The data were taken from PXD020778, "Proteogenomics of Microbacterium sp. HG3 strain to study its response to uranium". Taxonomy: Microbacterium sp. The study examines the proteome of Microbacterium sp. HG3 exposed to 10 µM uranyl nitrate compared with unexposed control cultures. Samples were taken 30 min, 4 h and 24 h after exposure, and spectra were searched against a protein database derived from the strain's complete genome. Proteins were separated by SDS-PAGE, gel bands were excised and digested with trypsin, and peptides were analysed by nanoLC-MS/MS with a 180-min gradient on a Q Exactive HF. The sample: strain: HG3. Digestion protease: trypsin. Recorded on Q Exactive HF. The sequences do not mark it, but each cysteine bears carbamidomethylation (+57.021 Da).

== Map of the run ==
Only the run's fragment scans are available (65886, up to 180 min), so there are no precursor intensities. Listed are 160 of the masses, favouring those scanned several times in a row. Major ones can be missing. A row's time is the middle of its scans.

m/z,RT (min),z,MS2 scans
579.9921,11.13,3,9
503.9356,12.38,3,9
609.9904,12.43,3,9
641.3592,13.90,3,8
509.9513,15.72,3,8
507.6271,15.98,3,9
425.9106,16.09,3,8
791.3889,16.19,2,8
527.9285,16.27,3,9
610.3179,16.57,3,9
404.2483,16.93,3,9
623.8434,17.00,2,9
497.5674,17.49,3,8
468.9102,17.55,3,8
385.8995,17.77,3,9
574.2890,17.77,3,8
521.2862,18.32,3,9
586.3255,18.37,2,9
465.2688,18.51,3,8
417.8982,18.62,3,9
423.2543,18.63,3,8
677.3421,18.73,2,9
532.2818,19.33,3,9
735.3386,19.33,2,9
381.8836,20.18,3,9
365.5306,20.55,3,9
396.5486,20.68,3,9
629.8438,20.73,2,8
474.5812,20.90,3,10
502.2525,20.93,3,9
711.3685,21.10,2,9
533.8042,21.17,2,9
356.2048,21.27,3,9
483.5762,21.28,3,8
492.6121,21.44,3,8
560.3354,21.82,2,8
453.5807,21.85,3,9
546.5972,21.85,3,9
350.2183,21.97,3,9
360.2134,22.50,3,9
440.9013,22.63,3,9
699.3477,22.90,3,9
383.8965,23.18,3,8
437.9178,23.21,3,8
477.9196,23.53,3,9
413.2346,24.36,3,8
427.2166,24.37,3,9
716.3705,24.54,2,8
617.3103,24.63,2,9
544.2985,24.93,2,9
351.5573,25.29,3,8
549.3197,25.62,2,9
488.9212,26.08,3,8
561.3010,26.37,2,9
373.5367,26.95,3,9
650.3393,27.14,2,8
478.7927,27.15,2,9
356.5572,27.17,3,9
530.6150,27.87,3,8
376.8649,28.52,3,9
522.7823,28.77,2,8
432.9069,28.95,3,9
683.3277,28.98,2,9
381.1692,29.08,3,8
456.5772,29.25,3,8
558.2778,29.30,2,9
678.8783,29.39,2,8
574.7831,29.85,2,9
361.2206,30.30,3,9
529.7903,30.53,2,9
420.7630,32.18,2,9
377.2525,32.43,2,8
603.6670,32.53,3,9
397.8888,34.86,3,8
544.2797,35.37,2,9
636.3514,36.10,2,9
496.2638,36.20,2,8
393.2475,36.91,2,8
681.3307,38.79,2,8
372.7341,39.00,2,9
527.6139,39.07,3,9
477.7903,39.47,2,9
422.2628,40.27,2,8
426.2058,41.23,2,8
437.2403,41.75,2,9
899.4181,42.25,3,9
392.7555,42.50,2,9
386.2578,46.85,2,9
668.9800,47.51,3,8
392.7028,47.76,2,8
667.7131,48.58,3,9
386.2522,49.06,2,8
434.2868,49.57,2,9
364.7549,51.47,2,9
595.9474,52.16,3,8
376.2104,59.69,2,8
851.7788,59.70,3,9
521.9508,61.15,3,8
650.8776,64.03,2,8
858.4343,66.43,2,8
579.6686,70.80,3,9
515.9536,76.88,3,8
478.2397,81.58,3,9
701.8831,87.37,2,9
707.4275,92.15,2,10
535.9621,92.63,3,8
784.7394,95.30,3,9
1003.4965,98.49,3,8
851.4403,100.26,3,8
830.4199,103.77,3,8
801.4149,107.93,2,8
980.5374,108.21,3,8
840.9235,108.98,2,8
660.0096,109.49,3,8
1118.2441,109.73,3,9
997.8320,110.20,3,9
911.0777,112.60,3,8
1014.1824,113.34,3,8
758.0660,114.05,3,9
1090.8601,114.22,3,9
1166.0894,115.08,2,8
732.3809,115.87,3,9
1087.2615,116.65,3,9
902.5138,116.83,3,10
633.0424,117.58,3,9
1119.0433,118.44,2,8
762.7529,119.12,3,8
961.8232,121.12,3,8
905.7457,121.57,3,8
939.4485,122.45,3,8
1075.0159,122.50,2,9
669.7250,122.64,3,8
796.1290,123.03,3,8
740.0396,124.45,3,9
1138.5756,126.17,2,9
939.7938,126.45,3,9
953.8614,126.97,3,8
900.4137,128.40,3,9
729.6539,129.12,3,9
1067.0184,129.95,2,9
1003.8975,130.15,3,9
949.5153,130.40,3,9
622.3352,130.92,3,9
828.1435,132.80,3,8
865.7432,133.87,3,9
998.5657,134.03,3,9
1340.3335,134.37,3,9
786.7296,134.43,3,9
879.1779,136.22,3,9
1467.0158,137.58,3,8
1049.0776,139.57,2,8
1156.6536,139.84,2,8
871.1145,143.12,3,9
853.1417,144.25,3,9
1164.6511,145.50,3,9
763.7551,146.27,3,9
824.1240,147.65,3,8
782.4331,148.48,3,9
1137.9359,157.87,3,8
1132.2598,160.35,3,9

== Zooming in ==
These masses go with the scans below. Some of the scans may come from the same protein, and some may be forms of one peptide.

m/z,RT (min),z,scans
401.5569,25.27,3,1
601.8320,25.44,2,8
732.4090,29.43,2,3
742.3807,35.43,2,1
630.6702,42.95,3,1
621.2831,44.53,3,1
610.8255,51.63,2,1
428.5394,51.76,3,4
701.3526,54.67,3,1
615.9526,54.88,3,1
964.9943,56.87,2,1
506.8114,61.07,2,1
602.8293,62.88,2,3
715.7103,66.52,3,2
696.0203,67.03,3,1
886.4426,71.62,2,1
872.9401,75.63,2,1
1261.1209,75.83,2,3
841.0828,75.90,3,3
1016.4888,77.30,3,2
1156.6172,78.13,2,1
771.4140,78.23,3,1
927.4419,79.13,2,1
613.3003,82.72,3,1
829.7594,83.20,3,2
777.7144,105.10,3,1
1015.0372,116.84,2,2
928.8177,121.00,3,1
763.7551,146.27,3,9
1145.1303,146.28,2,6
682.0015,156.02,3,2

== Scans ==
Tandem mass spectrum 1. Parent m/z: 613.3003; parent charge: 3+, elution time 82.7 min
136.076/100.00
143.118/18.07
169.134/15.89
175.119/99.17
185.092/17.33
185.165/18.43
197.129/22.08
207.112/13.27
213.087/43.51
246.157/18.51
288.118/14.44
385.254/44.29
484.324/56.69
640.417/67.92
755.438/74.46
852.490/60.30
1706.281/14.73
Candidates, best first:
#1 MTDAAYADFPDGVVPLR | 0.90
Source protein: Threonine synthase (thrC, A0A4Y4B651, Microbacterium maritypicum)
Peaks accounted for: 136.076 [immonium Y], 169.134 [int VP-CO], 175.119 [y1], 185.092 [int PD-CO], 197.129 [int VP], 213.087 [int PD], 288.118 [int TDA], 385.254 [y3], 484.324 [y4], 640.417 [y6], 755.438 [y7], 852.490 [y8]

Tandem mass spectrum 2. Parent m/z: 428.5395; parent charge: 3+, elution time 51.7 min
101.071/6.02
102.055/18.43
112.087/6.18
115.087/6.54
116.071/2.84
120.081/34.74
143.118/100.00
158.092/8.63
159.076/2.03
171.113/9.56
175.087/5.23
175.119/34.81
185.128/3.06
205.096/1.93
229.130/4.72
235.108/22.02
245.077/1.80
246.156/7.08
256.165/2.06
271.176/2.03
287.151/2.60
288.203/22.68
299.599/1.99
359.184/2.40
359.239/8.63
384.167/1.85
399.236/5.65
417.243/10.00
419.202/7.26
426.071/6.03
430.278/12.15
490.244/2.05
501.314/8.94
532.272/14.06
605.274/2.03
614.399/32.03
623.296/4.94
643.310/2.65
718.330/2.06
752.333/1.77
Candidates, best first:
#1 DFRFGEDELR | 0.99
Source protein: Nicotinate phosphoribosyltransferase (DC432_04615, A0A2T7WT56, Microbacterium testaceum)
Peaks accounted for: 102.055 [immonium E], 112.087 [immonium R-NH3], 120.081 [immonium F], 158.092 [y1-NH3], 175.119 [y1], 205.096 [int FG], 235.108 [a2], 245.077 [int ED], 271.176 [y2-NH3], 288.203 [y2], 399.236 [y3-H2O], 417.243 [y3], 419.202 [b3], 532.272 [y4], 605.274 [b5-H2O], 623.296 [b5], 643.310 [y5-H2O], 718.330 [y6], 752.333 [b6]

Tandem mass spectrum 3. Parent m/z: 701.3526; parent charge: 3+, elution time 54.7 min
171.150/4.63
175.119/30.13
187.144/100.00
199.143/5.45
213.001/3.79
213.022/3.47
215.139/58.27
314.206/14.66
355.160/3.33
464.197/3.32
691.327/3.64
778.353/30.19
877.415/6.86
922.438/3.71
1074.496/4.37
Candidates, best first:
#1 TLVVVSHDLNM[Oxidation]VSNLCER | 0.90
Peaks accounted for: 171.150 [int VV-CO], 175.119 [y1], 187.144 [a2], 199.143 [int VV], 215.139 [b2], 314.206 [b3], 464.197 [y3], 691.327 [y5], 778.353 [y6], 877.415 [y7], 1074.496 [y9-CH4SO]

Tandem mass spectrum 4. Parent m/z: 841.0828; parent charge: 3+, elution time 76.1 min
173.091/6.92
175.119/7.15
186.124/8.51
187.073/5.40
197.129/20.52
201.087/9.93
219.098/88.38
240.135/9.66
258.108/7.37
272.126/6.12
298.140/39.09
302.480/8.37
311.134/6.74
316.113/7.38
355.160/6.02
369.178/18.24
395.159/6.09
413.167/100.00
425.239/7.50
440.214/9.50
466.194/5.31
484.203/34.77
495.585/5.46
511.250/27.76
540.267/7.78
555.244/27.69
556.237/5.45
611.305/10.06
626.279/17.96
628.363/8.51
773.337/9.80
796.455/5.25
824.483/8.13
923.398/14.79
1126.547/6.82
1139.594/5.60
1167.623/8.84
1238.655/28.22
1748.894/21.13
Candidates, best first:
#1 GKLSLEPVLDDAPAAEAAPAEDAAAE | 0.90
Peaks accounted for: 186.124 [b2], 201.087 [y2-H2O], 219.098 [y2], 240.135 [int APA], 258.108 [int DAA], 272.126 [y3-H2O], 298.140 [int PAE], 316.113 [int AED], 355.160 [int DAPA], 369.178 [int PAAE], 413.167 [int PAED], 425.239 [int PVLD], 440.214 [int PAAEA], 484.203 [int PAEDA], 511.250 [int PAAEAA], 540.267 [int PVLDD], 611.305 [int PVLDDA], 628.363 [b6], 773.337 [y8], 824.483 [b8], 1167.623 [b11], 1238.655 [b12], 1748.894 [b18]

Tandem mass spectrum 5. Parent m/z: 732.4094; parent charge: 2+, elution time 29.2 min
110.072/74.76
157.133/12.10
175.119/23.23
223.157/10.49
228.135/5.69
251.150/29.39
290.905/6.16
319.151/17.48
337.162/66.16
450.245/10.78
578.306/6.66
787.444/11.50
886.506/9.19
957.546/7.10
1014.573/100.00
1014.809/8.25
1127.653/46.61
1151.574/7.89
Candidates, best first:
#1 AQHLGAVNSINLAR | 0.90
Source protein: Threonine synthase (thrC, A0A4Y4B651, Microbacterium maritypicum)
Peaks accounted for: 110.072 [immonium H], 175.119 [y1], 223.157 [int HL-CO], 228.135 [int IN], 251.150 [int HL], 319.151 [b3-H2O], 337.162 [b3], 450.245 [b4], 578.306 [b6], 787.444 [y7], 886.506 [y8], 957.546 [y9], 1014.573 [y10], 1127.653 [y11]

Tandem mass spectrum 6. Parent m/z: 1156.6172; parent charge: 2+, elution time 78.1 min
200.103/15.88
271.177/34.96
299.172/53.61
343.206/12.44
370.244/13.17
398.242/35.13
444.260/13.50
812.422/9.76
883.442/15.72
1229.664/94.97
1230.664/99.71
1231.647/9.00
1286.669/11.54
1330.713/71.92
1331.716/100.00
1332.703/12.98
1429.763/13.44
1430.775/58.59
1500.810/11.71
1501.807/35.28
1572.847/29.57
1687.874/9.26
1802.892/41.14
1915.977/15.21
Candidates, best first:
#1 AAGVVIDDAAVTPQYVQGLTPAR | 0.45
#2 AAGVVIDDAAVTPQYVQGITPAR | 0.45
Source protein: DUF808 family protein (F6W70_00160, A0AAD3X292, Microbacterium maritypicum)
Peaks accounted for, assuming the first: 200.103 [b3], 271.177 [a4], 299.172 [b4], 343.206 [y3], 370.244 [a5], 398.242 [b5], 444.260 [y4], 812.422 [b9], 883.442 [b10], 1229.664 [y11], 1230.664 [y11 M+1], 1330.713 [y12], 1331.716 [y12 M+1], 1429.763 [y13], 1500.810 [y14]

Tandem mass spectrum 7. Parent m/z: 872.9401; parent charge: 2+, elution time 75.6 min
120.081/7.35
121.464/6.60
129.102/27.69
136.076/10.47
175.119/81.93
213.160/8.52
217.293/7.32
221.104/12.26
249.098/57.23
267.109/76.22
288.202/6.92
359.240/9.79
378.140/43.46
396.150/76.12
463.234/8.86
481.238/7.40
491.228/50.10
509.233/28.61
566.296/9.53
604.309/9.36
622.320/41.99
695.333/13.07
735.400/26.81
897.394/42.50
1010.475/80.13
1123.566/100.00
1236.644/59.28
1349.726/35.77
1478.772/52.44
Candidates, best first:
#1 EHELLLLSDEIYDR | 0.99
Peaks accounted for: 136.076 [immonium Y], 175.119 [y1], 249.098 [b2-H2O], 267.109 [b2], 378.140 [b3-H2O], 396.150 [b3], 481.238 [a4], 491.228 [b4-H2O], 509.233 [b4], 566.296 [y4], 604.309 [b5-H2O], 622.320 [b5], 695.333 [y5], 735.400 [b6], 897.394 [y7], 1010.475 [y8], 1123.566 [y9], 1236.644 [y10], 1349.726 [y11], 1478.772 [y12]

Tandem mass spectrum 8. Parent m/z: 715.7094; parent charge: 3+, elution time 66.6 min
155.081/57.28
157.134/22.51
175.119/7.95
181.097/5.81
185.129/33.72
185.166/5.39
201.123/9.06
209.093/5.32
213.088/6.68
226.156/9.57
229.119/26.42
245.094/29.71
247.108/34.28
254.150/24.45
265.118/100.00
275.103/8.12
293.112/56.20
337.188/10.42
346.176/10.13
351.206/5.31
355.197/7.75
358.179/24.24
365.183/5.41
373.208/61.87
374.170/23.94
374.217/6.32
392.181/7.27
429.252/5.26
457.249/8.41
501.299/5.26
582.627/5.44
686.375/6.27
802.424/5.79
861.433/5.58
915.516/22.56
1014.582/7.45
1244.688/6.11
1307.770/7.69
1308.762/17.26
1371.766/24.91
Candidates, best first:
#1 EYVEPGVPM[Oxidation]LVLETAKPEK | 0.90
Source protein: Threonine synthase (thrC, A0A4Y4B651, Microbacterium maritypicum)
Peaks accounted for: 155.081 [int PG], 201.123 [int VE-CO], 226.156 [int KP], 229.119 [int VE], 245.094 [int PM[Oxidation]], 254.150 [int PGV], 265.118 [a2], 275.103 [b2-H2O], 293.112 [b2], 355.197 [y3-H2O], 358.179 [int PM[Oxidation]L], 373.208 [y3], 374.170 [b3-H2O], 392.181 [b3], 457.249 [int VPM[Oxidation]L], 501.299 [y4], 686.375 [y12^2], 802.424 [y7], 915.516 [y8], 1014.582 [y9], 1371.766 [y12]

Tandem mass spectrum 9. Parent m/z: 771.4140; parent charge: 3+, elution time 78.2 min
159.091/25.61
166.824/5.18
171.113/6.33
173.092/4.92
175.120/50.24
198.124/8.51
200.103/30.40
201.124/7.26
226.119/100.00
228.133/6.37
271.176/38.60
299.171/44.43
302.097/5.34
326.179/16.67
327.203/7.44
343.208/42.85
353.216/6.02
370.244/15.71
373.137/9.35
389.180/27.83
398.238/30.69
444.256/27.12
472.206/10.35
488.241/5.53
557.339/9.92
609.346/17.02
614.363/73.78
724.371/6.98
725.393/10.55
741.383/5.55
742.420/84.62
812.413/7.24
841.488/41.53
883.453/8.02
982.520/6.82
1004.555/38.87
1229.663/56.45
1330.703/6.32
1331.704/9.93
Candidates, best first:
#1 AAGVVIDDAAVTPQYVQGLTPAR | 0.50
#2 AAGVVIDDAAVTPQYVQGITPAR | 0.50
Source protein: DUF808 family protein (F6W70_00160, A0AAD3X292, Microbacterium maritypicum)
Peaks accounted for, assuming the first: 171.113 [int AV], 175.120 [y1], 198.124 [int PQ-CO], 200.103 [b3], 201.124 [int VT], 226.119 [int PQ], 228.133 [int VQ], 271.176 [a4], 299.171 [b4], 302.097 [int DDA], 326.179 [y3-NH3], 327.203 [int AGVV], 343.208 [y3], 370.244 [a5], 373.137 [int DDAA], 389.180 [int PQY], 398.238 [b5], 444.256 [y4], 557.339 [y5], 614.363 [y6], 725.393 [y7-NH3], 741.383 [b8], 742.420 [y7], 812.413 [b9], 841.488 [y8], 883.453 [b10], 982.520 [b11], 1004.555 [y9], 1229.663 [y11], 1330.703 [y12], 1331.704 [y12 M+1]

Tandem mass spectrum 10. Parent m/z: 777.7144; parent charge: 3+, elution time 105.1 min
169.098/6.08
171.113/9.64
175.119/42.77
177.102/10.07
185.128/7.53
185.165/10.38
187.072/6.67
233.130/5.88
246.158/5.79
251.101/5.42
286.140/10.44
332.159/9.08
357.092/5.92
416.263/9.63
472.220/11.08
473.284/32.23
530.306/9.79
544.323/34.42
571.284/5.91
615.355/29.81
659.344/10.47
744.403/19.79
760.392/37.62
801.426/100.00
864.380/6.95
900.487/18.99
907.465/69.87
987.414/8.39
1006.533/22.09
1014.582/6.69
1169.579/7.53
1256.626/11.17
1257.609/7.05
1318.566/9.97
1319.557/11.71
Candidates, best first:
#1 VADWVDGEDPYALVGEAAGAVAR | 0.99
Peaks accounted for: 171.113 [b2], 175.119 [y1], 187.072 [int AD], 246.158 [y2], 286.140 [b3], 332.159 [int PYA], 416.263 [y4], 472.220 [b4], 473.284 [y5], 544.323 [y6], 571.284 [b5], 615.355 [y7], 744.403 [y8], 801.426 [y9], 900.487 [y10], 987.414 [b9], 1318.566 [b12]
Probable second peptide in the scan: LANDTEYGLVSYVFTENLQR, 3+, precursor 778.05. Ions: 185.128 [b2], 530.306 [y4], 659.344 [y5], 760.392 [y6], 864.380 [b8], 907.465 [y7], 1006.533 [y8], 1256.626 [y10]

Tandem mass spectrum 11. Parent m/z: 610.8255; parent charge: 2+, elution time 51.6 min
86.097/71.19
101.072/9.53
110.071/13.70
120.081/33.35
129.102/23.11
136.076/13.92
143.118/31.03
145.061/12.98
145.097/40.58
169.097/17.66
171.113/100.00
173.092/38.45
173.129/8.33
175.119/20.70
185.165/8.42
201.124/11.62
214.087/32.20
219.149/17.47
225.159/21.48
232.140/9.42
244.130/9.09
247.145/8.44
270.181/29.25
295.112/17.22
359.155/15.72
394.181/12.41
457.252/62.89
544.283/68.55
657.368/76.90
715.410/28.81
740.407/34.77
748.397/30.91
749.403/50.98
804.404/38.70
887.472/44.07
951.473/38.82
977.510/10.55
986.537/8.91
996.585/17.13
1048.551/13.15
Candidates, best first:
#1 VAVFM[Oxidation]LSPQGR | 0.99
Source protein: Threonine synthase (thrC, A0A4Y4B651, Microbacterium maritypicum)
Peaks accounted for: 86.097 [immonium L/I], 101.072 [immonium Q], 120.081 [immonium F], 143.118 [a2], 171.113 [b2], 173.129 [int LS-CO], 175.119 [y1], 201.124 [int LS], 219.149 [int VF-CO], 232.140 [y2], 247.145 [int VF], 270.181 [b3], 295.112 [int FM[Oxidation]], 394.181 [int VFM[Oxidation]], 457.252 [y4], 544.283 [y5], 657.368 [y6], 740.407 [y7-CH4SO], 804.404 [y7], 887.472 [y8-CH4SO], 951.473 [y8], 986.537 [y9-CH4SO]

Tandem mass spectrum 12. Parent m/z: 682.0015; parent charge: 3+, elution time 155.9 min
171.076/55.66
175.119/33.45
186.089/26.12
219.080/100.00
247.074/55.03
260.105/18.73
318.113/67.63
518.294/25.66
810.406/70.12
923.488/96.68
Candidates, best first:
#1 DMAMQFLGQVLEYTLER | 0.90
Source protein: Threonine synthase (thrC, A0A4Y4B651, Microbacterium maritypicum)
Peaks accounted for: 175.119 [y1], 186.089 [int GQ], 219.080 [a2], 247.074 [b2], 260.105 [int MQ], 318.113 [b3], 518.294 [y4], 810.406 [y6], 923.488 [y7]

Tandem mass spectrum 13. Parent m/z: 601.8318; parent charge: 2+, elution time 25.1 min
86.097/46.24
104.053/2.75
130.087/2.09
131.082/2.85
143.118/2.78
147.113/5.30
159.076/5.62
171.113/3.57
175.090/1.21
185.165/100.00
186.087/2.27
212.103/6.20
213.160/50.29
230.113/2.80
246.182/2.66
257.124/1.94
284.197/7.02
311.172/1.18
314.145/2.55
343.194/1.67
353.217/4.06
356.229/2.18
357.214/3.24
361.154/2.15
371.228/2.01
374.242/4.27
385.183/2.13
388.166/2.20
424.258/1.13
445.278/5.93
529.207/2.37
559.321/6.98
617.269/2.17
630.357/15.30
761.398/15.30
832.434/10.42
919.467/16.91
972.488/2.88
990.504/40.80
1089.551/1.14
Candidates, best first:
#1 LVASAMANAQVK | 0.99
Source protein: 50S ribosomal protein L22 (rplV, A0ACD4B4S6, Microbacterium maritypicum)
Peaks accounted for: 86.097 [immonium L/I], 104.053 [immonium M], 130.087 [y1-NH3], 131.082 [int AS-CO], 143.118 [int VA-CO], 147.113 [y1], 159.076 [int AS], 171.113 [int VA], 185.165 [a2], 186.087 [int AN], 212.103 [int ASA-H2O], 213.160 [b2], 230.113 [int ASA], 246.182 [y2], 257.124 [int ANA], 284.197 [b3], 314.145 [int NAQ], 353.217 [b4-H2O], 356.229 [y3-H2O], 357.214 [y3-NH3], 361.154 [int ASAM], 371.228 [b4], 374.242 [y3], 385.183 [int ANAQ], 388.166 [int AMAN], 424.258 [b5-H2O], 445.278 [y4], 559.321 [y5], 630.357 [y6], 761.398 [y7], 832.434 [y8], 919.467 [y9], 972.488 [y10-H2O], 990.504 [y10]

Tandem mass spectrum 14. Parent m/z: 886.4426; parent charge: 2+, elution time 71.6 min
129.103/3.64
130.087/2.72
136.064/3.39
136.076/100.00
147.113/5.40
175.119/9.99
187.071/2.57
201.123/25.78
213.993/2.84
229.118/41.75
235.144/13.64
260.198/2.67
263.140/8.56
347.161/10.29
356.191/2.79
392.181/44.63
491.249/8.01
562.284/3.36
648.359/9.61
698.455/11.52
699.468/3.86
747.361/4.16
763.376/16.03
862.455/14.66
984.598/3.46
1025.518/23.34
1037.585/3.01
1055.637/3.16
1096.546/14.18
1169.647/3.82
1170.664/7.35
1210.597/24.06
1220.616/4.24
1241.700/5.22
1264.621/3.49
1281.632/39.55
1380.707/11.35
Candidates, best first:
#1 DLYVANAYVDEGTTLK | 0.99
Source protein: 50S ribosomal protein L22 (rplV, A0ACD4B4S6, Microbacterium maritypicum)
Peaks accounted for: 129.103 [y1-H2O], 130.087 [y1-NH3], 136.076 [immonium Y], 147.113 [y1], 187.071 [int EG], 201.123 [a2], 229.118 [b2], 235.144 [int YV-CO], 260.198 [y2], 263.140 [int YV], 356.191 [int VANA], 392.181 [b3], 491.249 [b4], 562.284 [b5], 648.359 [y6], 747.361 [b7], 763.376 [y7], 862.455 [y8], 1025.518 [y9], 1096.546 [y10], 1210.597 [y11], 1264.621 [y12-NH3], 1281.632 [y12], 1380.707 [y13]

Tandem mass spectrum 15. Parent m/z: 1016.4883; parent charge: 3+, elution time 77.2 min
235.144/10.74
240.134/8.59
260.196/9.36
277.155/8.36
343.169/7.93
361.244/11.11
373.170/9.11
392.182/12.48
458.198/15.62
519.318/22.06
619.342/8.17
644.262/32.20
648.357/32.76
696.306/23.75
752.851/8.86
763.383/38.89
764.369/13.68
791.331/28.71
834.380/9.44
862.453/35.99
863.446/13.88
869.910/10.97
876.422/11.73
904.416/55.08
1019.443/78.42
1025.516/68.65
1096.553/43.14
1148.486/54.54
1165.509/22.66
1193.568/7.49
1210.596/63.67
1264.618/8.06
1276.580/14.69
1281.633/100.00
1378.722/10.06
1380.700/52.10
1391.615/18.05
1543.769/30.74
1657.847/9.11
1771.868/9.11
Relative to scan 14, this peptide measures about 1275.57 Da heavier. Shared peaks include scan 14's y6, y7, y8, y9, y10, y11, y12 and y13.
Candidates, best first:
#1 ADRDGEFLDEKDLYVANAYVDEGTTLK | 0.99
Source protein: 50S ribosomal protein L22 (rplV, A0ACD4B4S6, Microbacterium maritypicum)
Peaks accounted for: 260.196 [y2], 277.155 [int LY], 343.169 [b3], 361.244 [y3], 373.170 [int DEK], 392.182 [int DLY], 458.198 [b4], 519.318 [y5], 644.262 [b6], 648.357 [y6], 696.306 [b12^2], 752.851 [b13^2], 763.383 [y7], 791.331 [b7], 834.380 [b14^2], 862.453 [y8], 876.422 [a8], 904.416 [b8], 1019.443 [b9], 1025.516 [y9], 1096.553 [y10], 1148.486 [b10], 1193.568 [y11-NH3], 1210.596 [y11], 1276.580 [b11], 1281.633 [y12], 1380.700 [y13], 1391.615 [b12], 1543.769 [y14], 1771.868 [y16]

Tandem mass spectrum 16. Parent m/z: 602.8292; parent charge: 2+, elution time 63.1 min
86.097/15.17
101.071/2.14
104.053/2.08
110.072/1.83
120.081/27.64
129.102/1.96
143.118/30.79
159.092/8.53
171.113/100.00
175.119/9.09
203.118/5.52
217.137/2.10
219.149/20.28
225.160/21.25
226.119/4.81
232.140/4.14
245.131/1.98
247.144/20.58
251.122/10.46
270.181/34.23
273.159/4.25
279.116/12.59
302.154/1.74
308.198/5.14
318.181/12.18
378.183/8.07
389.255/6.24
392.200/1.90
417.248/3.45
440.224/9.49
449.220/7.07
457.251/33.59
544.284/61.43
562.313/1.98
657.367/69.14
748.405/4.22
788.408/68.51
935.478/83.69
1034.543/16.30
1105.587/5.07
Relative to scan 11, the neutral mass is about 15.99 Da lighter. The peaks in common include scan 11's b2, b3, y1, y2, y4, y5 and y6. Shifted by that mass: scan 11's y7 to 788.408, y8 to 935.478.
Candidates, best first:
#1 VAVFMLSPQGR | 0.99
Source protein: Threonine synthase (thrC, A0A4Y4B651, Microbacterium maritypicum)
Peaks accounted for: 86.097 [immonium L/I], 101.071 [immonium Q], 104.053 [immonium M], 120.081 [immonium F], 143.118 [a2], 171.113 [b2], 175.119 [y1], 217.137 [int ML-CO], 219.149 [int VF-CO], 226.119 [int PQ], 232.140 [y2], 245.131 [int ML], 247.144 [int VF], 251.122 [int FM-CO], 270.181 [b3], 279.116 [int FM], 318.181 [int AVF], 378.183 [int VFM], 389.255 [a4], 392.200 [int FML], 417.248 [b4], 440.224 [y4-NH3], 449.220 [int AVFM], 457.251 [y4], 544.284 [y5], 657.367 [y6], 748.405 [b7], 788.408 [y7], 935.478 [y8], 1034.543 [y9], 1105.587 [y10]

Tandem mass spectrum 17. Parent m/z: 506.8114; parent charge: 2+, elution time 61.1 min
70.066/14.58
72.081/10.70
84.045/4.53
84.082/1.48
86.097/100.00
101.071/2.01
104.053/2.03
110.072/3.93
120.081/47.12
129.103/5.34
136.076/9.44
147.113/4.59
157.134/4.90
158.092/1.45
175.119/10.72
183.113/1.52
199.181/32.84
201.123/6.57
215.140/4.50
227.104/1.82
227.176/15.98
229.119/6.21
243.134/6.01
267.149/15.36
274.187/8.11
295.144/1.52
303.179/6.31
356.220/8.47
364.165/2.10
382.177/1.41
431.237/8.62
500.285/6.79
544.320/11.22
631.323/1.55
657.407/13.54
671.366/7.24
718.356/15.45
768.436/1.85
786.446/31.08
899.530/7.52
Candidates, best first:
#1 ILELLQGAR | 0.99
Peaks accounted for: 84.045 [immonium E-H2O], 86.097 [immonium L/I], 101.071 [immonium Q], 158.092 [y1-NH3], 175.119 [y1], 199.181 [a2], 215.140 [int LE-CO], 227.176 [b2], 243.134 [int LE], 303.179 [y3], 356.220 [b3], 431.237 [y4], 544.320 [y5], 657.407 [y6], 768.436 [y7-H2O], 786.446 [y7], 899.530 [y8]
Probable second peptide in the scan: FFSMPEVR, 2+, precursor 506.75. Ions: 274.187 [y2], 295.144 [b2], 382.177 [b3], 500.285 [y4], 631.323 [y5], 718.356 [y6]

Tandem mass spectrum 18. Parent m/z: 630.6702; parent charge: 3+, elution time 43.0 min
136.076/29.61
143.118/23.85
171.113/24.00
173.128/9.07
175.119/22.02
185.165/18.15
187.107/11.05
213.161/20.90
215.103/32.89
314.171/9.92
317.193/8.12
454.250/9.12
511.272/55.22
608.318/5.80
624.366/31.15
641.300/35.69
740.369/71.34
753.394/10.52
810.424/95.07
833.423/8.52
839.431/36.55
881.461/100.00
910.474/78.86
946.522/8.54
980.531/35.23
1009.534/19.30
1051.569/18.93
Candidates, best first:
#1 SGARPGDVVAVAGELGHAAR | 0.99
Peaks accounted for: 143.118 [int VA-CO], 171.113 [int VA], 175.119 [y1], 187.107 [int DV-CO], 215.103 [int DV], 314.171 [int DVV], 317.193 [y3], 454.250 [y4], 511.272 [y5], 624.366 [y6], 641.300 [b7], 740.369 [b8], 753.394 [y7], 810.424 [y8], 839.431 [b9], 881.461 [y9], 910.474 [b10], 980.531 [y10], 1009.534 [b11], 1051.569 [y11]

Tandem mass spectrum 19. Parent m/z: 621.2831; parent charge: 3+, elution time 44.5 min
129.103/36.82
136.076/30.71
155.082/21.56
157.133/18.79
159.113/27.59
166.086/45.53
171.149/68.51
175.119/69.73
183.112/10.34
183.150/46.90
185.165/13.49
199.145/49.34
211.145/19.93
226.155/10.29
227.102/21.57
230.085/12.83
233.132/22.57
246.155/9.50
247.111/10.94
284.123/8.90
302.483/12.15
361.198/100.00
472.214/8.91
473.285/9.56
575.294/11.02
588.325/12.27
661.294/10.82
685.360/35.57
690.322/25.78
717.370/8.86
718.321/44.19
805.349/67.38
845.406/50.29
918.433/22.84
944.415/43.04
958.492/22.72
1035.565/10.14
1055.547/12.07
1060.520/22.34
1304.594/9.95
Candidates, best first:
#1 VREEM[Oxidation]GPEIDDVDWR | 0.99
Source protein: Twin-arginine translocase TatA/TatE family subunit (NMQ05_11745, A0ACD4B338, Microbacterium maritypicum)
Peaks accounted for: 175.119 [y1], 284.123 [int GPE], 361.198 [y2], 575.294 [y4], 661.294 [b5], 690.322 [y5], 718.321 [b6], 805.349 [y6], 918.433 [y7], 944.415 [b8]
Probable second peptide in the scan: VVVM[Oxidation]LDEGGTQEYHLR, 3+, precursor 621.31. Ions: 199.145 [b2], 588.325 [y4], 717.370 [y5], 1060.520 [y9], 1304.594 [y11]

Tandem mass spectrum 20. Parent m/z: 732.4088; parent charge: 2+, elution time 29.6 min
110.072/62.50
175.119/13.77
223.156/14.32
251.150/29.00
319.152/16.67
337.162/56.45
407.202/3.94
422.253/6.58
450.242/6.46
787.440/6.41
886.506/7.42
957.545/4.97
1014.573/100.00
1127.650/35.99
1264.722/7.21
The same precursor as scan 5 and at about the same time. Shared peaks include scan 5's b3, b4, y1, y7, y8, y9, y10 and y11.
Candidates, best first:
#1 AQHLGAVNSINLAR | 0.99
Source protein: Threonine synthase (thrC, A0A4Y4B651, Microbacterium maritypicum)
Peaks accounted for: 110.072 [immonium H], 175.119 [y1], 223.156 [int HL-CO], 251.150 [int HL], 319.152 [b3-H2O], 337.162 [b3], 422.253 [a4], 450.242 [b4], 787.440 [y7], 886.506 [y8], 957.545 [y9], 1014.573 [y10], 1127.650 [y11], 1264.722 [y12]

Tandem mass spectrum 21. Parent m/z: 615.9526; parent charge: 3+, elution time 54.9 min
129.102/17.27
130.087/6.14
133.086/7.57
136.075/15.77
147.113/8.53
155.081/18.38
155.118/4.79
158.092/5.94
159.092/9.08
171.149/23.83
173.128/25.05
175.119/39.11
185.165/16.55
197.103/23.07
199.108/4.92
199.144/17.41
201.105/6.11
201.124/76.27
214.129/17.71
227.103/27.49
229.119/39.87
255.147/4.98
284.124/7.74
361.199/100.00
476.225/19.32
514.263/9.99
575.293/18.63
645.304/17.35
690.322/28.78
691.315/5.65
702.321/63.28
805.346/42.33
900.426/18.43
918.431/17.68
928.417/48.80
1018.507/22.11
Relative to scan 19, the neutral mass is about 15.99 Da lighter. Shared peaks include scan 19's y1, y2, y4, y5, y6 and y7. Moved by the same mass: scan 19's b5 to 645.304, b6 to 702.321, b8 to 928.417.
Candidates, best first:
#1 VREEMGPEIDDVDWR | 0.99
Source protein: Twin-arginine translocase TatA/TatE family subunit (NMQ05_11745, A0ACD4B338, Microbacterium maritypicum)
Peaks accounted for: 155.081 [int GP], 158.092 [y1-NH3], 159.092 [immonium W], 175.119 [y1], 199.108 [int PE-CO], 201.124 [int ID-CO], 227.103 [int PE], 229.119 [int ID], 284.124 [int GPE], 361.199 [y2], 476.225 [y3], 514.263 [b4], 575.293 [y4], 645.304 [b5], 690.322 [y5], 702.321 [b6], 805.346 [y6], 900.426 [y7-H2O], 918.431 [y7], 928.417 [b8]

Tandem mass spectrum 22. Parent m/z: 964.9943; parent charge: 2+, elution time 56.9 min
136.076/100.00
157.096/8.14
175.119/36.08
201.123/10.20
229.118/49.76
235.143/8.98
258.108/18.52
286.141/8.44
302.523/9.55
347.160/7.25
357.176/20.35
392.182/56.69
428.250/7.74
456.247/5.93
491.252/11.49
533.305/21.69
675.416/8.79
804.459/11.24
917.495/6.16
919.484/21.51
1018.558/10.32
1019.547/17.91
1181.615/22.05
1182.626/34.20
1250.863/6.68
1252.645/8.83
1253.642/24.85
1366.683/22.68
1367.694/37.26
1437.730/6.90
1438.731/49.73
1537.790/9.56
Candidates, best first:
#1 DLYVANAYVDEGTTLKR picked at isotope +1 | 0.95
#2 DLYVAN[Deamidated]AYVDEGTTLKR | 0.05
Source protein: 50S ribosomal protein L22 (rplV, A0ACD4B4S6, Microbacterium maritypicum)
Peaks accounted for, assuming the first: 136.076 [immonium Y], 175.119 [y1], 201.123 [a2], 229.118 [b2], 392.182 [b3], 491.252 [b4], 675.416 [y6], 804.459 [y7], 919.484 [y8], 1018.558 [y9], 1181.615 [y10], 1182.626 [y10 M+1], 1252.645 [y11], 1253.642 [y11 M+1], 1366.683 [y12], 1367.694 [y12 M+1], 1437.730 [y13], 1438.731 [y13 M+1]

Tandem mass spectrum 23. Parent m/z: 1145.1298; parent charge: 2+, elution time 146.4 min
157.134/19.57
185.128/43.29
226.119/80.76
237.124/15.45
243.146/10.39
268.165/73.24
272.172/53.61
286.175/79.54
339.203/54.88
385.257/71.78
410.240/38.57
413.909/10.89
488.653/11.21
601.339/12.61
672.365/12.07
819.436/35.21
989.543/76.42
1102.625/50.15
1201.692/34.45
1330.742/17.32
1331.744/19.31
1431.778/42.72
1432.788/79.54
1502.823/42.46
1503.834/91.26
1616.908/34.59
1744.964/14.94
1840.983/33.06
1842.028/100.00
Candidates, best first:
#1 ALTYPQLATEVLGLFATDIPR | 0.99
Source protein: Threonine synthase (thrC, A0A4Y4B651, Microbacterium maritypicum)
Peaks accounted for: 157.134 [a2], 185.128 [b2], 226.119 [int PQ], 268.165 [b3-H2O], 272.172 [y2], 286.175 [b3], 339.203 [int PQL], 385.257 [y3], 410.240 [int PQLA], 601.339 [y5], 672.365 [y6], 819.436 [y7], 989.543 [y9], 1102.625 [y10], 1201.692 [y11], 1330.742 [y12], 1331.744 [y12 M+1], 1431.778 [y13], 1502.823 [y14]

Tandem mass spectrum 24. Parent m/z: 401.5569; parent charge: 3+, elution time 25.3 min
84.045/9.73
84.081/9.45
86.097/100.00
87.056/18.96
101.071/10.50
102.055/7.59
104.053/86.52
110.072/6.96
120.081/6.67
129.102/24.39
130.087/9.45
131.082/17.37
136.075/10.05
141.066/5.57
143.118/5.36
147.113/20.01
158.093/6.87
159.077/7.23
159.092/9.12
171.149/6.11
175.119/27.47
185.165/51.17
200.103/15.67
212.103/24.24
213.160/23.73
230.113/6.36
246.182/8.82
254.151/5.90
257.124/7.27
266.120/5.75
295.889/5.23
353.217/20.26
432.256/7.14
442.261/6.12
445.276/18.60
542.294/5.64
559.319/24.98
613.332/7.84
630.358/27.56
The same neutral mass as scan 13, in a different charge state and at about the same time. Recurring here: scan 13's b2, y1, y2, y4, y5 and y6.
Candidates, best first:
#1 LVASAMANAQVK | 0.99
Source protein: 50S ribosomal protein L22 (rplV, A0ACD4B4S6, Microbacterium maritypicum)
Peaks accounted for: 84.045 [immonium Q-NH3], 84.081 [immonium K-NH3], 86.097 [immonium L/I], 87.056 [immonium N], 101.071 [immonium Q], 104.053 [immonium M], 129.102 [y1-H2O], 130.087 [y1-NH3], 131.082 [int AS-CO], 141.066 [int AS-H2O], 147.113 [y1], 159.077 [int AS], 185.165 [a2], 200.103 [int AQ], 212.103 [int ASA-H2O], 213.160 [b2], 230.113 [int ASA], 246.182 [y2], 257.124 [int ANA], 353.217 [b4-H2O], 445.276 [y4], 542.294 [y5-NH3], 559.319 [y5], 613.332 [y6-NH3], 630.358 [y6]

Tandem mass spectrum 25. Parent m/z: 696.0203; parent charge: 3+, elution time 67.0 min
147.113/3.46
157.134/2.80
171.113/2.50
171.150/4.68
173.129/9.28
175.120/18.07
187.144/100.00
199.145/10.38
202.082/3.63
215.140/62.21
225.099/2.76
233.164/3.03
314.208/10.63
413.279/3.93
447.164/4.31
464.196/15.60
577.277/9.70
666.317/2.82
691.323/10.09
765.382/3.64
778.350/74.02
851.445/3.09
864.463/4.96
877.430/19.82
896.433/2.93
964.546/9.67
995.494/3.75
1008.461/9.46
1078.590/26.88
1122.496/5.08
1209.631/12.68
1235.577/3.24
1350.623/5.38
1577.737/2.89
Compared with scan 3, this peptide measures about 16.00 Da lighter. The peaks in common include scan 3's b2, b3, y1, y3, y5, y6 and y7.
Candidates, best first:
#1 TLVVVSHDLNMVSNLCER | 0.99
Peaks accounted for: 171.150 [int VV-CO], 175.120 [y1], 187.144 [a2], 199.145 [int VV], 202.082 [int SN], 215.140 [b2], 225.099 [int SH], 314.208 [b3], 413.279 [b4], 447.164 [y3-NH3], 464.196 [y3], 577.277 [y4], 691.323 [y5], 778.350 [y6], 877.430 [y7], 964.546 [b9], 1008.461 [y8], 1078.590 [b10], 1122.496 [y9], 1209.631 [b11], 1235.577 [y10], 1350.623 [y11]

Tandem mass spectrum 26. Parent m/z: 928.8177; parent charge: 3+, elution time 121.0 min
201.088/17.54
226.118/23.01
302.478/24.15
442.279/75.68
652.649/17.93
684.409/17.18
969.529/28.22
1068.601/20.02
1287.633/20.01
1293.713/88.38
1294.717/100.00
Candidates, best first:
#1 IPATDTSFIAEASWPGAVGDLLEPVAR picked at isotope +1 | 0.60
Peaks accounted for: 201.088 [int AE], 226.118 [int PGA], 442.279 [y4], 684.409 [y6], 969.529 [y9], 1068.601 [y10], 1293.713 [y13], 1294.717 [y13 M+1]

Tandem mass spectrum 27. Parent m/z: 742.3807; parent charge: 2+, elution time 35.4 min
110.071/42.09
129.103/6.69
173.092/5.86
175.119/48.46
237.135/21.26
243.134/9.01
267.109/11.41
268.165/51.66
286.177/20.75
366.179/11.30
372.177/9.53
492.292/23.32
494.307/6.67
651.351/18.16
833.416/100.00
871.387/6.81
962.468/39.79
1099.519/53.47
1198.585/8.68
Candidates, best first:
#1 ATIVHEPEDAFVR | 0.99
Source protein: Dihydrolipoamide acetyltransferase (MLI01_00900, A0A4Y4B067, Microbacterium maritypicum)
Peaks accounted for: 110.071 [immonium H], 173.092 [b2], 175.119 [y1], 237.135 [int VH], 267.109 [int HE], 268.165 [b3-H2O], 286.177 [b3], 366.179 [int VHE], 492.292 [y4], 651.351 [b6], 833.416 [y7], 962.468 [y8], 1099.519 [y9], 1198.585 [y10]

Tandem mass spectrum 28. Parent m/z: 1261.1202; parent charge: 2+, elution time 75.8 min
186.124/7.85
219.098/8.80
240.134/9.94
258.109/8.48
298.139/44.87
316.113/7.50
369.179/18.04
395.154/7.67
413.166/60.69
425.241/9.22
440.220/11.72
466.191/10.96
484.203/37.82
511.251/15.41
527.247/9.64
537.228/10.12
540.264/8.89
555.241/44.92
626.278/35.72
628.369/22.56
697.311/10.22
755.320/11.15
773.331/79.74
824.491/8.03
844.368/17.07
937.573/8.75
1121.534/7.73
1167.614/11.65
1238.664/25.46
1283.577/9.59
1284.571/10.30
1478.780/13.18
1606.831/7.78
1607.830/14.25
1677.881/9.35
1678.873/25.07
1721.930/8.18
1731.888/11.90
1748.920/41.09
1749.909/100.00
Same neutral mass as scan 4, at another charge and at about the same time. Shared peaks include scan 4's b2, b6, b8, b12, b18, y2 and y8.
Candidates, best first:
#1 GKLSLEPVLDDAPAAEAAPAEDAAAE | 0.90
Peaks accounted for: 186.124 [b2], 219.098 [y2], 240.134 [int APA], 258.109 [int DAA], 298.139 [int PAE], 316.113 [int AED], 369.179 [int PAAE], 413.166 [int PAED], 425.241 [int PVLD], 484.203 [int PAEDA], 511.251 [int PAAEAA], 540.264 [int PVLDD], 555.241 [int PAEDAA], 628.369 [b6], 755.320 [y8-H2O], 773.331 [y8], 824.491 [b8], 844.368 [y9], 937.573 [b9], 1238.664 [b12], 1283.577 [y14], 1284.571 [y14 M+1], 1606.831 [b16], 1607.830 [b16 M+1], 1677.881 [b17], 1731.888 [b18-NH3], 1748.920 [b18]

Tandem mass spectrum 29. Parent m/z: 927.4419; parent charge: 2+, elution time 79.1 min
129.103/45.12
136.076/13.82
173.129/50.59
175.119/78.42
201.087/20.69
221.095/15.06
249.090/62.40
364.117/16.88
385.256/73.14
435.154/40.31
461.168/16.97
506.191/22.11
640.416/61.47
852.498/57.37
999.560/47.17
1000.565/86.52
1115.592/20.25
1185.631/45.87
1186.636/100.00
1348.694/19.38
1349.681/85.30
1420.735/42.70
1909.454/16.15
Compared with scan 1, the neutral mass is about 15.99 Da heavier. The peaks in common include scan 1's y1, y3, y6 and y8.
Candidates, best first:
#1 M[Oxidation]TDAAYADFPDGVVPLR | 0.99
Source protein: Threonine synthase (thrC, A0A4Y4B651, Microbacterium maritypicum)
Peaks accounted for: 136.076 [immonium Y], 175.119 [y1], 221.095 [a2], 249.090 [b2], 364.117 [b3], 385.256 [y3], 435.154 [b4], 506.191 [b5], 640.416 [y6], 852.498 [y8], 999.560 [y9], 1185.631 [y11], 1348.694 [y12]

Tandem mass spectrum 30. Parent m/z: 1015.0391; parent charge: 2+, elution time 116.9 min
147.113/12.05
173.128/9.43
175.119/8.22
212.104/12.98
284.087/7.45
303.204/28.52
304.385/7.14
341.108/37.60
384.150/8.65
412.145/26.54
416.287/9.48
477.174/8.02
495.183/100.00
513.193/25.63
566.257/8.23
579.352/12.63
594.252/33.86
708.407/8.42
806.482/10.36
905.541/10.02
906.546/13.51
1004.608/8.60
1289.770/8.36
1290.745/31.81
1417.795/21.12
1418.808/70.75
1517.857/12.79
Candidates, best first:
#1 [Gln->pyro-Glu]-QGDGATVGAGDLVVVQYLGVK | 0.99
Peaks accounted for: 147.113 [y1], 284.087 [b3], 303.204 [y3], 341.108 [b4], 384.150 [a5], 412.145 [b5], 416.287 [y4], 495.183 [b6-H2O], 513.193 [b6], 579.352 [y5], 594.252 [b7-H2O], 806.482 [y7], 905.541 [y8], 1004.608 [y9], 1289.770 [y12], 1417.795 [y14]

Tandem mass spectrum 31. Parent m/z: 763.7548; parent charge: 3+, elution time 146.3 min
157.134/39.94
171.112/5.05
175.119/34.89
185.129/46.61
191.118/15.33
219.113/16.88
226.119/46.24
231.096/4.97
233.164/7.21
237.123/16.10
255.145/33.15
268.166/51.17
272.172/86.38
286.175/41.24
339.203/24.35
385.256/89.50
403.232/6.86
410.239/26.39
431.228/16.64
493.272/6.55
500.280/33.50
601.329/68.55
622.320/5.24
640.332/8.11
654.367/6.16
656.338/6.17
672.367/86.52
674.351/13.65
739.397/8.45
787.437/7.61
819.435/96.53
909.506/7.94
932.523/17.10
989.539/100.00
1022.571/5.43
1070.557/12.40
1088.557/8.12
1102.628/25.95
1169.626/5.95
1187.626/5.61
Same neutral mass as scan 23, in a different charge state and at about the same time. Shared peaks include scan 23's b3, y2, y3, y5, y6, y7, y9 and y10.
Candidates, best first:
#1 ALTYPQLATEVLGLFATDIPR | 0.99
Source protein: Threonine synthase (thrC, A0A4Y4B651, Microbacterium maritypicum)
Peaks accounted for: 157.134 [a2], 171.112 [int LG], 175.119 [y1], 185.129 [b2], 191.118 [int FA-CO], 219.113 [int FA], 226.119 [int PQ], 231.096 [int TE], 255.145 [y2-NH3], 268.166 [b3-H2O], 272.172 [y2], 286.175 [b3], 339.203 [int PQL], 385.256 [y3], 410.239 [int PQLA], 431.228 [b4-H2O], 500.280 [y4], 601.329 [y5], 640.332 [int PQLATE], 654.367 [y6-H2O], 656.338 [b6-H2O], 672.367 [y6], 674.351 [b6], 787.437 [b7], 819.435 [y7], 932.523 [y8], 989.539 [y9], 1070.557 [b10-H2O], 1088.557 [b10], 1102.628 [y10], 1169.626 [b11-H2O], 1187.626 [b11]

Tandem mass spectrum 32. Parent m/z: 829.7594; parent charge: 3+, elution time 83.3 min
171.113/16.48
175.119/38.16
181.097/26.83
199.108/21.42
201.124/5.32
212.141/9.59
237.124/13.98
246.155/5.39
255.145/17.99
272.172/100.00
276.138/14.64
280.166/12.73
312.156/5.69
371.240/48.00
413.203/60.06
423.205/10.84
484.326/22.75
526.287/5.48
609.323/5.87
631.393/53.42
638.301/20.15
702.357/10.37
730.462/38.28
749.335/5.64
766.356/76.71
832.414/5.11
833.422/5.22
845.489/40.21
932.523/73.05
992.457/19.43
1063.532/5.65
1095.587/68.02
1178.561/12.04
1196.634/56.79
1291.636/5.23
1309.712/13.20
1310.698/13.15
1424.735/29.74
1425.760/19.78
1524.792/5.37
Candidates, best first:
#1 M[Oxidation]KFSGAQPTVDLTYSDVFLVPR | 0.99
Peaks accounted for: 171.113 [int PT-CO], 175.119 [y1], 181.097 [int PT-H2O], 199.108 [int PT], 201.124 [int TV], 212.141 [b2-CH4SO], 255.145 [y2-NH3], 272.172 [y2], 276.138 [b2], 371.240 [y3], 413.203 [int PTVD], 423.205 [b3], 484.326 [y4], 526.287 [int PTVDL], 631.393 [y5], 638.301 [b6], 702.357 [b7-CH4SO], 730.462 [y6], 749.335 [b7-NH3], 766.356 [b7], 845.489 [y7], 932.523 [y8], 1063.532 [b10], 1095.587 [y9], 1178.561 [b11], 1196.634 [y10], 1291.636 [b12], 1309.712 [y11], 1424.735 [y12]

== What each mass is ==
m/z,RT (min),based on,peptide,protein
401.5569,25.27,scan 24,LVASAMANAQVK,rplV
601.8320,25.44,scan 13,LVASAMANAQVK,rplV
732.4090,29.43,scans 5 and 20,AQHLGAVNSINLAR,thrC
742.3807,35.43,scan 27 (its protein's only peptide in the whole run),ATIVHEPEDAFVR,Dihydrolipoamide acetyltransferase (A0A4Y4B067) (rests on one peptide)
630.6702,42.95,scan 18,SGARPGDVVAVAGELGHAAR,-
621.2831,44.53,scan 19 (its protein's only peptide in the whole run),VREEM[Oxidation]GPEIDDVDWR,Twin-arginine translocase TatA/TatE family subunit (A0ACD4B338) (rests on one peptide)
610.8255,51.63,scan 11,VAVFM[Oxidation]LSPQGR,thrC
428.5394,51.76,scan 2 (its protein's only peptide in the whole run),DFRFGEDELR,Nicotinate phosphoribosyltransferase (A0A2T7WT56) (rests on one peptide)
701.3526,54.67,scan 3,TLVVVSHDLNM[Oxidation]VSNLCER,-
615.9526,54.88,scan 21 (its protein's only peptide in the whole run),VREEMGPEIDDVDWR,Twin-arginine translocase TatA/TatE family subunit (A0ACD4B338) (rests on one peptide)
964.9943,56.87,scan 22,DLYVANAYVDEGTTLKR picked at isotope +1,rplV
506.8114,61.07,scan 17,ILELLQGAR,-
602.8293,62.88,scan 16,VAVFMLSPQGR,thrC
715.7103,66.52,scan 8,EYVEPGVPM[Oxidation]LVLETAKPEK,thrC
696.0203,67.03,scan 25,TLVVVSHDLNMVSNLCER,-
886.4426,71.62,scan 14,DLYVANAYVDEGTTLK,rplV
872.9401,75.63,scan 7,EHELLLLSDEIYDR,-
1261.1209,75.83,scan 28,GKLSLEPVLDDAPAAEAAPAEDAAAE,-
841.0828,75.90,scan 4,GKLSLEPVLDDAPAAEAAPAEDAAAE,-
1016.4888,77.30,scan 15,ADRDGEFLDEKDLYVANAYVDEGTTLK,rplV
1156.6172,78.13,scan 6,AAGVVIDDAAVTPQYVQGLTPAR (I or L uncertain),DUF808 family protein (A0AAD3X292)
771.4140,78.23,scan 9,AAGVVIDDAAVTPQYVQGLTPAR (I or L uncertain),DUF808 family protein (A0AAD3X292)
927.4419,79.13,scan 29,M[Oxidation]TDAAYADFPDGVVPLR,thrC
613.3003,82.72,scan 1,MTDAAYADFPDGVVPLR,thrC
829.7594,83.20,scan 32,M[Oxidation]KFSGAQPTVDLTYSDVFLVPR,-
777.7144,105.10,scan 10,VADWVDGEDPYALVGEAAGAVAR,-
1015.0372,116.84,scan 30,[Gln->pyro-Glu]-QGDGATVGAGDLVVVQYLGVK,-
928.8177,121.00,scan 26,IPATDTSFIAEASWPGAVGDLLEPVAR picked at isotope +1 (uncertain),-
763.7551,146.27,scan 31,ALTYPQLATEVLGLFATDIPR,thrC
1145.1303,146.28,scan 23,ALTYPQLATEVLGLFATDIPR,thrC
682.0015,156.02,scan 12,DMAMQFLGQVLEYTLER,thrC

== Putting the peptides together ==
- Scans 1, 5, 8, 11, 12, 16, 20, 23, 29 and 31: 6 peptides of Threonine synthase (thrC, A0A4Y4B651, Microbacterium maritypicum). These scans cover residues 48-68, 74-90, 111-127, 156-166, 211-224 and 400-418 of its 467 residues.
- Scans 13, 14, 15, 22 and 24: 4 peptides of 50S ribosomal protein L22 (rplV, A0ACD4B4S6, Microbacterium maritypicum). These scans cover residues 51-90 of its 132 residues.